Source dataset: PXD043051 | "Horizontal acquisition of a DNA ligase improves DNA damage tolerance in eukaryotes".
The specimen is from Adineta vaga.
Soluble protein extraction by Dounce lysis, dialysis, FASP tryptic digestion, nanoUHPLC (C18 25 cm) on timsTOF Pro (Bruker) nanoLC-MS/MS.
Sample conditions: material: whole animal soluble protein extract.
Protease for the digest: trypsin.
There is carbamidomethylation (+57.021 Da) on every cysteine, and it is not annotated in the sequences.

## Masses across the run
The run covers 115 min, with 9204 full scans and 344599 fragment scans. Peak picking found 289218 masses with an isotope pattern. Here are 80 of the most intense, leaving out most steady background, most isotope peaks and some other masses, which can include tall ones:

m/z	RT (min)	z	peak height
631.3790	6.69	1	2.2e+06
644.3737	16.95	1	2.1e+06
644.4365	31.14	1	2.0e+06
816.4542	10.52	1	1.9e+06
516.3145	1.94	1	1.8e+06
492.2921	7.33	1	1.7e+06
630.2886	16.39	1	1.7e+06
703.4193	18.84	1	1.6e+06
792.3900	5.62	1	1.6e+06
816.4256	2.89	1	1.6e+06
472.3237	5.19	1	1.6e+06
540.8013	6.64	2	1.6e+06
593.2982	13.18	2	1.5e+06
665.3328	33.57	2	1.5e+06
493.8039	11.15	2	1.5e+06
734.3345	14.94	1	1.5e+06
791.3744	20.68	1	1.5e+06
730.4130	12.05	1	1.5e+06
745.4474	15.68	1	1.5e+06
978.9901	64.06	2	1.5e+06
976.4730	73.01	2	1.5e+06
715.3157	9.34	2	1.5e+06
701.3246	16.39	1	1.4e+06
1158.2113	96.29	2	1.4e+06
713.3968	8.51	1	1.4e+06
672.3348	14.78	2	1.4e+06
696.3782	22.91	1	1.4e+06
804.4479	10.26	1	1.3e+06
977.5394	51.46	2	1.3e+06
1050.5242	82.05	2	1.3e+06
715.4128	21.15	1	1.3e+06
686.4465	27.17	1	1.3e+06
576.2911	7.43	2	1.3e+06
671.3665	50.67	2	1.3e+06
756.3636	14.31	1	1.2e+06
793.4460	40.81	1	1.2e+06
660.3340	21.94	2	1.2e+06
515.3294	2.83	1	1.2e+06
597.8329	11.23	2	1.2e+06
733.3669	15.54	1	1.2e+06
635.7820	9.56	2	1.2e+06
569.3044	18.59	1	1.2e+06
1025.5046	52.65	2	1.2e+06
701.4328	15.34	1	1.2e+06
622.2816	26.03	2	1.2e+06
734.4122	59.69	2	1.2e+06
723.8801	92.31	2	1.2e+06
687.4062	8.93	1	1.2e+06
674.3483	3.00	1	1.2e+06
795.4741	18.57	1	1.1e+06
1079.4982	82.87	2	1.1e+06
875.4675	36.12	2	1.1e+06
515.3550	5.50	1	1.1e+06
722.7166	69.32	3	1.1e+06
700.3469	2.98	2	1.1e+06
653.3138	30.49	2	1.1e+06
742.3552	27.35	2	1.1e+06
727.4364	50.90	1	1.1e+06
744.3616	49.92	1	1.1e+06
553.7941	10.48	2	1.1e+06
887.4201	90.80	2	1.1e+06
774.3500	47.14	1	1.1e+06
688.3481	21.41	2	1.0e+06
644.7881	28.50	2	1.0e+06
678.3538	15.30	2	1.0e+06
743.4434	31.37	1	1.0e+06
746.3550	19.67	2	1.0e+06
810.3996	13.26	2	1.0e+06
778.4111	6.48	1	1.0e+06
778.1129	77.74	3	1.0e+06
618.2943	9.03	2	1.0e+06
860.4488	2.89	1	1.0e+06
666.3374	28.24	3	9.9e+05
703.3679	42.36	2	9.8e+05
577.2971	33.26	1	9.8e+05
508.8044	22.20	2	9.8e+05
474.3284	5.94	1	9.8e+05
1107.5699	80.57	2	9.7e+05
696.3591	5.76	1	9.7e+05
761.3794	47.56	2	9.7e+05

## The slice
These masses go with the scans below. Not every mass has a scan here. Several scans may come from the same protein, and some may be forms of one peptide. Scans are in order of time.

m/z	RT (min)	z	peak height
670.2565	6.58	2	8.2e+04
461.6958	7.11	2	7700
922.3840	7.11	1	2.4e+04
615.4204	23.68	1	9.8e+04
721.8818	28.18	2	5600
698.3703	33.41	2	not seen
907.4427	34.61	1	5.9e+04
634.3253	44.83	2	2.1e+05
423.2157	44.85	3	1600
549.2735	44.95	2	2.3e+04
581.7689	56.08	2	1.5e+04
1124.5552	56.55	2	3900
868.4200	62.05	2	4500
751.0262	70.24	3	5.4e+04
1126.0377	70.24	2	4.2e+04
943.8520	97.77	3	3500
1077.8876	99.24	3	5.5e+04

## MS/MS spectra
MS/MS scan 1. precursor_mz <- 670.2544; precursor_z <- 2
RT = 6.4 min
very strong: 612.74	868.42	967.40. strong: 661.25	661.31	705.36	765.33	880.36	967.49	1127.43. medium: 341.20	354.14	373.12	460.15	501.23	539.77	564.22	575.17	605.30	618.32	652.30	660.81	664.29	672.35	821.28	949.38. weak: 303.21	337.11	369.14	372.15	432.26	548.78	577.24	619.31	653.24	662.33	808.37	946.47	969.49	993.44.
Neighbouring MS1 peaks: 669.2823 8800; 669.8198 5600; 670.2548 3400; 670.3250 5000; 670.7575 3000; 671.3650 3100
Sequence: DPCSDTYCGHK 99%
Source protein: Uncharacterized protein (EDS130_LOCUS24359, A0A814V4W8, Adineta ricciae)
Interpreted peaks:
- 341.20: y3
- 373.12: b3
- 460.15: b4
- 501.23: y4
- 564.22: y9^2
- 575.17: b5
- 612.74: y10^2
- 661.25: p-H2O^2
- 664.29: y5
- 765.33: y6
- 821.28: b7-H2O
- 880.36: y7
- 949.38: y8-H2O
- 967.40: y8
- 1127.43: y9

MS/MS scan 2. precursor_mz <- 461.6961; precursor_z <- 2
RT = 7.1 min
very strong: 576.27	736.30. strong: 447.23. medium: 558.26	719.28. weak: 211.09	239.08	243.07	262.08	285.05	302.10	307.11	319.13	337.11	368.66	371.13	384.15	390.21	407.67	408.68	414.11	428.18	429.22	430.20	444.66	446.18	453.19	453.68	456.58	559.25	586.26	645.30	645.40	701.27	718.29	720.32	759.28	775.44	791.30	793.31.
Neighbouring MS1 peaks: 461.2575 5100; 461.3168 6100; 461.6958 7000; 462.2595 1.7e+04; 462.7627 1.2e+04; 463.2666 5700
Sequence: WCEGGASR 99%
Source protein: Uncharacterized protein (EDS130_LOCUS24359, A0A814V4W8, Adineta ricciae)
Interpreted peaks:
- 319.13: a2
- 368.66: y7^2
- 390.21: y4
- 429.22: y5-H2O
- 430.20: y5-NH3
- 447.23: y5
- 558.26: y6-H2O
- 559.25: y6-NH3
- 576.27: y6
- 718.29: y7-H2O
- 719.28: y7-NH3
- 736.30: y7

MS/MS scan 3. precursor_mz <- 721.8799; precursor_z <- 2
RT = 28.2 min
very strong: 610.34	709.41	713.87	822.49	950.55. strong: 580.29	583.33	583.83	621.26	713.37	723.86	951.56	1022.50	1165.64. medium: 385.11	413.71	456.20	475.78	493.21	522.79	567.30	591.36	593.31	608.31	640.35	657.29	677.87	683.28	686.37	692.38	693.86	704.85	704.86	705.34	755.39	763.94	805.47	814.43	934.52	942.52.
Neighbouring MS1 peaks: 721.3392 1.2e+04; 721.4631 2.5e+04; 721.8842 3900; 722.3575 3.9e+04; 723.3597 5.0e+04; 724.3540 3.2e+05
Sequence: YNSQQLVNHLAR 99%
Source protein: RING-type domain-containing protein (EDS130_LOCUS9431, A0A813Z6E2, Adineta ricciae)
Interpreted peaks:
- 475.78: y8^2
- 493.21: b4
- 583.33: y10^2
- 583.83: y10^2+i
- 593.31: y5-NH3
- 610.34: y5
- 621.26: b5
- 640.35: y11^2
- 692.38: y6-NH3
- 709.41: y6
- 713.37: p-NH3^2
- 805.47: y7-NH3
- 822.49: y7
- 950.55: y8
- 1165.64: y10

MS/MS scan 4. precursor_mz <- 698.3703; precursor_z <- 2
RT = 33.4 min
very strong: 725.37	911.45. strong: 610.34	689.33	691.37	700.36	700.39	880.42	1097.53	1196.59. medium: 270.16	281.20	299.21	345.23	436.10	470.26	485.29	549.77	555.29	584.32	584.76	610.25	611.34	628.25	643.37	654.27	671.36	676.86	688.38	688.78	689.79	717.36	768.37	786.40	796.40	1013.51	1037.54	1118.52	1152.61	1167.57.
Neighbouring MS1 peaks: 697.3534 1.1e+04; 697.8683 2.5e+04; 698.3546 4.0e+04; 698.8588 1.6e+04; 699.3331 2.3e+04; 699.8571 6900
Sequence: KAVWWDGGIHAR 99%
Source protein: Uncharacterized protein (EDS130_LOCUS24359, A0A814V4W8, Adineta ricciae)
Interpreted peaks:
- 281.20: b3-H2O
- 299.21: b3
- 485.29: b4
- 610.34: y6
- 643.37: a5
- 671.36: b5
- 725.37: y7
- 768.37: b6-H2O
- 786.40: b6
- 911.45: y8
- 1013.51: b9
- 1097.53: y9
- 1196.59: y10

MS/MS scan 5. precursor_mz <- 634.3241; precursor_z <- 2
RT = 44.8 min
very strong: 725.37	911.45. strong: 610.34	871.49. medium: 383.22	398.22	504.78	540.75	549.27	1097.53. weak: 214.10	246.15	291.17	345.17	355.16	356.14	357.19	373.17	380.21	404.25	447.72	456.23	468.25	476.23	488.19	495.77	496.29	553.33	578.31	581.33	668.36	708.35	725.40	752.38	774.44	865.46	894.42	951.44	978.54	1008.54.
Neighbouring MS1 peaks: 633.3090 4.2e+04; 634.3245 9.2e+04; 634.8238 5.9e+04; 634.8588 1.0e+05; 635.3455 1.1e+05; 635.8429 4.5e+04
Against scan 4, this peptide measures about 128.09 Da lighter. The peaks in common include scan 4's y6, y7, y8 and y9. Shifted by that mass: that scan's b4 to 357.19 (b3 here).
Sequence: AVWWDGGIHAR 99%
Source protein: Uncharacterized protein (EDS130_LOCUS24359, A0A814V4W8, Adineta ricciae)
Interpreted peaks:
- 246.15: y2
- 345.17: internal WW-CO
- 357.19: b3
- 373.17: internal WW
- 383.22: y3
- 447.72: y8-NH3^2
- 456.23: y8^2
- 488.19: internal WWD
- 540.75: y9-NH3^2
- 549.27: y9^2
- 553.33: y5
- 610.34: y6
- 708.35: y7-NH3
- 725.37: y7
- 894.42: y8-NH3
- 911.45: y8
- 1097.53: y9
Looks chimeric with: LFHPEQLISGK/2 at m/z 634.86, with y3 291.17, b3 398.22, y4 404.25, b6 752.38, y7 774.44, b7 865.46, y8 871.49, b8 978.54, y9 1008.54

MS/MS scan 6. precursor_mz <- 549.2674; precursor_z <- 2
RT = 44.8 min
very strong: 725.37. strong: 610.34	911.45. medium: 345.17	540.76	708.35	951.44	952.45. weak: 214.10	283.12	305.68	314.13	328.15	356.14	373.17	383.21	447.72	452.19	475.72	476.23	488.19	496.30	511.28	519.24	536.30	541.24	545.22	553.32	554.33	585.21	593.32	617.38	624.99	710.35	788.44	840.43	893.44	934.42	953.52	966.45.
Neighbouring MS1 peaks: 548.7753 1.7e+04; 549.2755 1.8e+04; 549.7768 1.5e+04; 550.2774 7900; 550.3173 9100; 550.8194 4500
Relative to scan 5, the neutral mass is about 170.11 Da lighter. The peaks in common include scan 5's y3, y5, y6, y7 and y8.
Sequence: WWDGGIHAR 99%
Source protein: Uncharacterized protein (EDS130_LOCUS24359, A0A814V4W8, Adineta ricciae)
Interpreted peaks:
- 305.68: y6^2
- 345.17: a2
- 373.17: b2
- 383.21: y3
- 447.72: y8-NH3^2
- 488.19: b3
- 496.30: y4
- 536.30: y5-NH3
- 540.76: p-NH3^2
- 545.22: b4
- 553.32: y5
- 593.32: y6-NH3
- 610.34: y6
- 708.35: y7-NH3
- 725.37: y7
- 893.44: y8-H2O
- 911.45: y8

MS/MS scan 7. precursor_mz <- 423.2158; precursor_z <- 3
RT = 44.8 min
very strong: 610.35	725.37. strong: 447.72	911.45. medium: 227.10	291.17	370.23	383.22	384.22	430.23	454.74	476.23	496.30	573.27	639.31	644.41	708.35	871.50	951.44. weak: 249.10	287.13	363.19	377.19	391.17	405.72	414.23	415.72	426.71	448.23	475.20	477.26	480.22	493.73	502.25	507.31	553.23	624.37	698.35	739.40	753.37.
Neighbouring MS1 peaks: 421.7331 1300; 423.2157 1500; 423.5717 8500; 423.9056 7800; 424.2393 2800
Same neutral mass as scan 5, at another charge and at about the same time. Shared peaks include that scan's y3, y6, y7 and y8.
Sequence: AVWWDGGIHAR 99%
Source protein: Uncharacterized protein (EDS130_LOCUS24359, A0A814V4W8, Adineta ricciae)
Interpreted peaks:
- 363.19: y7^2
- 383.22: y3
- 447.72: y8-NH3^2
- 496.30: y4
- 610.35: y6
- 708.35: y7-NH3
- 725.37: y7
- 911.45: y8

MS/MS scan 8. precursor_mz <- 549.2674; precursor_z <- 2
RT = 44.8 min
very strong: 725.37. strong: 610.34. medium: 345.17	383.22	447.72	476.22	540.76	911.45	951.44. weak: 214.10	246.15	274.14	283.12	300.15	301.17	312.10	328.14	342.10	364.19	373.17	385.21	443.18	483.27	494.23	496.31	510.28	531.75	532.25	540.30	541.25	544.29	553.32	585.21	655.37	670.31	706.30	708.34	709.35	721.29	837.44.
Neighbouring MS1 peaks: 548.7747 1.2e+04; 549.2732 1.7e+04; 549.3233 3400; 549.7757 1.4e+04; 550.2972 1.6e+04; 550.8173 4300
The same precursor as scan 6 and at about the same time. Recurring here: that scan's b2, y3, y4, y5, y6, y7 and y8.
Sequence: WWDGGIHAR 99%
Source protein: Uncharacterized protein (EDS130_LOCUS24359, A0A814V4W8, Adineta ricciae)
Interpreted peaks:
- 246.15: y2
- 345.17: a2
- 373.17: b2
- 383.22: y3
- 447.72: y8-NH3^2
- 496.31: y4
- 540.76: p-NH3^2
- 553.32: y5
- 610.34: y6
- 708.34: y7-NH3
- 725.37: y7
- 911.45: y8

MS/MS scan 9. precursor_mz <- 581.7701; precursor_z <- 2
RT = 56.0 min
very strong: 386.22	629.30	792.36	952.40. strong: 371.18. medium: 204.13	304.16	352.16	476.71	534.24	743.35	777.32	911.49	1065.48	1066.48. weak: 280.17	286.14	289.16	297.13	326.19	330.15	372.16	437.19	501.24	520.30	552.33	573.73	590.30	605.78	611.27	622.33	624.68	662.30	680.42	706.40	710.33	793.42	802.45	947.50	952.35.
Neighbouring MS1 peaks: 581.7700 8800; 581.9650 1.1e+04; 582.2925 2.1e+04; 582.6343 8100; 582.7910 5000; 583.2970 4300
Sequence: PLCYGADPNR 99%
Source protein: Uncharacterized protein (EDS130_LOCUS24359, A0A814V4W8, Adineta ricciae)
Interpreted peaks:
- 289.16: y2
- 371.18: b3
- 386.22: y3
- 437.19: internal LCY
- 476.71: y8^2
- 501.24: y4
- 534.24: b4
- 629.30: y6
- 662.30: b6
- 777.32: b7
- 792.36: y7
- 952.40: y8
- 1065.48: y9

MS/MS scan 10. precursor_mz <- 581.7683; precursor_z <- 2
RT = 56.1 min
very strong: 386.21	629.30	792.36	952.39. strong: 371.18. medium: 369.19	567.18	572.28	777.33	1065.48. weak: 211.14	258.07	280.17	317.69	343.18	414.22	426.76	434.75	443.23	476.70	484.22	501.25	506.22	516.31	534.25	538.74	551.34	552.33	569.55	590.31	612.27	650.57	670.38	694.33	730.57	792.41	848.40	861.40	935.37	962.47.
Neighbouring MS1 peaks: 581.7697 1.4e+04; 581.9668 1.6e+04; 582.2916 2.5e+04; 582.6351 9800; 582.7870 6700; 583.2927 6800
The same precursor as scan 9 and at about the same time. Recurring here: scan 9's b4, b7, y3, y6, y7, y8, y8^2 and y9.
Sequence: PLCYGADPNR 99%
Source protein: Uncharacterized protein (EDS130_LOCUS24359, A0A814V4W8, Adineta ricciae)
Interpreted peaks:
- 211.14: b2
- 343.18: a3
- 369.19: y3-NH3
- 371.18: b3
- 386.21: y3
- 476.70: y8^2
- 484.22: y4-NH3
- 534.25: b4
- 572.28: y5
- 612.27: y6-NH3
- 629.30: y6
- 777.33: b7
- 792.36: y7
- 935.37: y8-NH3
- 952.39: y8
- 1065.48: y9

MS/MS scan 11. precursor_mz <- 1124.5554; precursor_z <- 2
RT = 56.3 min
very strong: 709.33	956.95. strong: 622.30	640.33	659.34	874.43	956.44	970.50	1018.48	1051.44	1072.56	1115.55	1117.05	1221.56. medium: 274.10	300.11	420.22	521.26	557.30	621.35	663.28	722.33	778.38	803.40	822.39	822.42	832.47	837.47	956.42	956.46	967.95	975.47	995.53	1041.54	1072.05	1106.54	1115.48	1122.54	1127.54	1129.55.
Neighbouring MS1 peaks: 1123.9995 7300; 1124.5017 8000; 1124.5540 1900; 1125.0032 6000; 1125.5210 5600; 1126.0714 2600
Sequence: unassigned

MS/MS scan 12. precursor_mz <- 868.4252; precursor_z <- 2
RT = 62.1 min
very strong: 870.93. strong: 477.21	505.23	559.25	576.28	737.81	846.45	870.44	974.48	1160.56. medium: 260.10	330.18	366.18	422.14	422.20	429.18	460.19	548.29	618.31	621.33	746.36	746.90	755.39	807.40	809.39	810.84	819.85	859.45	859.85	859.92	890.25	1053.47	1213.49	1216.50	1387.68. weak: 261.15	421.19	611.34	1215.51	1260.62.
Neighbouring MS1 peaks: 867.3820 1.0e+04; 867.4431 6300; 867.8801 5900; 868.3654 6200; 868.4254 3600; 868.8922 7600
Sequence: AYNQVWDLQIDENK 99%
Source protein: EF-hand domain-containing protein (XAT740_LOCUS799, A0A813PU81, Adineta ricciae)
Interpreted peaks:
- 261.15: y2
- 460.19: b4-NH3
- 477.21: b4
- 505.23: y4
- 548.29: a5
- 559.25: b5-NH3
- 576.28: b5
- 618.31: y5
- 746.36: y6
- 859.45: y7
- 859.92: p-NH3^2
- 974.48: y8
- 1160.56: y9
- 1387.68: y11

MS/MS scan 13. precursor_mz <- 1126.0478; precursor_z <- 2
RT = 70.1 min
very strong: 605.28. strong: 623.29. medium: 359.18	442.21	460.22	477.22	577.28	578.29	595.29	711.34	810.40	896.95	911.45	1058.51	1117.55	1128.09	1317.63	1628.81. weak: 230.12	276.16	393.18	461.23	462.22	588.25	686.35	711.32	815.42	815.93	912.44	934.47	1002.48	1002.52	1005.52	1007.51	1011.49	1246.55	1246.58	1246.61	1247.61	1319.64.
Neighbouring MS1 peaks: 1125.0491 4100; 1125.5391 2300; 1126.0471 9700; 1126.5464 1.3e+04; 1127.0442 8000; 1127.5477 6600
Sequence: MVQTYPTLASTFTVGQSYEK 99%
Source protein: Uncharacterized protein (EDS130_LOCUS24359, A0A814V4W8, Adineta ricciae)
Interpreted peaks:
- 276.16: y2
- 359.18: b3
- 442.21: b4-H2O
- 460.22: b4
- 595.29: a5
- 605.28: b5-H2O
- 623.29: b5
- 711.34: y6
- 810.40: y7
- 911.45: y8
- 934.47: b8
- 1002.48: y18-NH3^2
- 1005.52: b9
- 1058.51: y9
- 1117.55: p-NH3^2
- 1246.58: y11
- 1317.63: y12
- 1628.81: y15

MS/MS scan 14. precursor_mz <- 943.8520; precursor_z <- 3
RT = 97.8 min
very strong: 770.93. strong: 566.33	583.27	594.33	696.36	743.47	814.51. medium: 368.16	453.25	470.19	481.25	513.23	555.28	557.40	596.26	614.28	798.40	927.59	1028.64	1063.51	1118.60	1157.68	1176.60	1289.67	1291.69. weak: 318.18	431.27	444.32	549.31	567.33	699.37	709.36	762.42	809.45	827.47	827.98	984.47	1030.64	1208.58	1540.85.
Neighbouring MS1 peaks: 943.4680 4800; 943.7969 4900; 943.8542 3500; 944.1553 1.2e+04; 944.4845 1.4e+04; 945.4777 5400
Sequence: YGFLLPEDQIIPTGQETLAGELALLK 99%
Source protein: a variant or close relative of Uncharacterized protein (EDS130_LOCUS24359, A0A814V4W8, Adineta ricciae)
Interpreted peaks:
- 318.18: internal GFL
- 368.16: b3
- 431.27: internal GFLL
- 444.32: y4
- 453.25: a4
- 470.19: internal PEDQ
- 481.25: b4
- 513.23: internal PTGQE
- 557.40: y5
- 566.33: a5
- 583.27: internal PEDQI
- 594.33: b5
- 614.28: internal PTGQET
- 696.36: internal PEDQII
- 743.47: y7
- 762.42: y15-NH3^2
- 770.93: y15^2
- 814.51: y8
- 827.47: y16^2
- 827.98: y16^2+i
- 927.59: y9
- 1028.64: y10
- 1063.51: b9
- 1118.60: y21^2
- 1157.68: y11
- 1176.60: b10
- 1289.67: b11
- 1540.85: y15

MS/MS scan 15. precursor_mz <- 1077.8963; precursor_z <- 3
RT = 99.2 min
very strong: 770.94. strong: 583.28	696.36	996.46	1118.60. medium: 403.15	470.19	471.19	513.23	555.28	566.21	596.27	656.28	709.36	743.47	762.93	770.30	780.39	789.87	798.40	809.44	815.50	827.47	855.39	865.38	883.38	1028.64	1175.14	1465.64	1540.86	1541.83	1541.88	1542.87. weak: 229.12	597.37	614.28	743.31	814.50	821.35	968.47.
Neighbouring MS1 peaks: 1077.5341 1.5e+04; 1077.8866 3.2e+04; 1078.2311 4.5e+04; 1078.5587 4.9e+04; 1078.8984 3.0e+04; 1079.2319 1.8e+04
Against scan 14, this peptide measures about 402.13 Da heavier. Recurring here: that scan's y7, y8, y10, y15, y15^2, y16^2 and y21^2. Moved by the same mass: that scan's b3 to 770.30 (b7 here), b4 to 883.38 (b8 here), b5 to 996.46 (b9 here), b9 to 1465.64 (b13 here).
Sequence: DTGEYGFLLPEDQIIPTGQETLAGELALLK 90%
Source protein: a variant or close relative of Uncharacterized protein (EDS130_LOCUS24359, A0A814V4W8, Adineta ricciae)
Interpreted peaks:
- 403.15: b4
- 470.19: internal PEDQ
- 513.23: internal PTGQE
- 566.21: b5
- 583.28: internal PEDQI
- 614.28: internal PTGQET
- 696.36: internal PEDQII
- 743.47: y7
- 770.30: b7
- 770.94: y15^2
- 814.50: y8
- 827.47: y16^2
- 855.39: a8
- 865.38: b8-H2O
- 883.38: b8
- 968.47: a9
- 996.46: b9
- 1028.64: y10
- 1118.60: y21^2
- 1175.14: y22^2
- 1465.64: b13
- 1540.86: y15

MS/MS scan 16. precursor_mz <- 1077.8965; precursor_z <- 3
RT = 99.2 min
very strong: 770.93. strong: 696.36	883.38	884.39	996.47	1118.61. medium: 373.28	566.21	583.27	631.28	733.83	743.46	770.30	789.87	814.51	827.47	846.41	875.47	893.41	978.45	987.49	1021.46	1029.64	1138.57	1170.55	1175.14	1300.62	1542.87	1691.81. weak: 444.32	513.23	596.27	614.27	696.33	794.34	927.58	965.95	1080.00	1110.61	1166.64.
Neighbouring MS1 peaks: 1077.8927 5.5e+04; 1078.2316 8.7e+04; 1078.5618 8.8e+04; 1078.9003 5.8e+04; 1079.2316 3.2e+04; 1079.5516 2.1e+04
Same precursor as scan 15 and at about the same time. Shared peaks include that scan's b8, b9, y7, y8, y15^2, y16^2, y21^2 and y22^2.
Sequence: DTGEYGFLLPEDQIIPTGQETLAGELALLK 90%
Source protein: a variant or close relative of Uncharacterized protein (EDS130_LOCUS24359, A0A814V4W8, Adineta ricciae)
Interpreted peaks:
- 373.28: y3
- 444.32: y4
- 513.23: internal PTGQE
- 566.21: b5
- 583.27: internal PEDQI
- 614.27: internal PTGQET
- 696.36: internal PEDQII
- 743.46: y7
- 770.30: b7
- 770.93: y15^2
- 814.51: y8
- 827.47: y16^2
- 883.38: b8
- 884.39: b8+i
- 927.58: y9
- 978.45: b9-H2O
- 996.47: b9
- 1118.61: y21^2
- 1166.64: y22-NH3^2
- 1175.14: y22^2
- 1691.81: b15

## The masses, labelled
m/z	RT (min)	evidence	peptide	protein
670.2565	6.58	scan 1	DPCSDTYCGHK	Uncharacterized protein (A0A814V4W8)
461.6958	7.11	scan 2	WCEGGASR	Uncharacterized protein (A0A814V4W8)
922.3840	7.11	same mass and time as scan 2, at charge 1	WCEGGASR	Uncharacterized protein (A0A814V4W8)
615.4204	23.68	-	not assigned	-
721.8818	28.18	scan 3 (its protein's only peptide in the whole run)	YNSQQLVNHLAR	RING-type domain-containing protein (A0A813Z6E2) (rests on one peptide)
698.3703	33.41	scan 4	KAVWWDGGIHAR	Uncharacterized protein (A0A814V4W8)
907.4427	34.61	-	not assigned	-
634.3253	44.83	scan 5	AVWWDGGIHAR	Uncharacterized protein (A0A814V4W8)
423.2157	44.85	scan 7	AVWWDGGIHAR	Uncharacterized protein (A0A814V4W8)
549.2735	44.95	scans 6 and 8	WWDGGIHAR	Uncharacterized protein (A0A814V4W8)
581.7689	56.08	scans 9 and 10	PLCYGADPNR	Uncharacterized protein (A0A814V4W8)
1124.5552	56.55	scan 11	not assigned	-
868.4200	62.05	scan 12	AYNQVWDLQIDENK	EF-hand domain-containing protein (A0A813PU81)
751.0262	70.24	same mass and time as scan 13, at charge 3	MVQTYPTLASTFTVGQSYEK	Uncharacterized protein (A0A814V4W8)
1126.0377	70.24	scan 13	MVQTYPTLASTFTVGQSYEK	Uncharacterized protein (A0A814V4W8)
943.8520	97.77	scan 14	YGFLLPEDQIIPTGQETLAGELALLK	a variant or close relative of Uncharacterized protein (A0A814V4W8)
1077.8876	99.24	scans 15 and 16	DTGEYGFLLPEDQIIPTGQETLAGELALLK	a variant or close relative of Uncharacterized protein (A0A814V4W8)

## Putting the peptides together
- Scans 1, 2, 4, 5, 6, 7, 8, 9, 10, 13, 14, 15 and 16: 9 peptides of Uncharacterized protein (EDS130_LOCUS24359, A0A814V4W8, Adineta ricciae) or of its close relatives.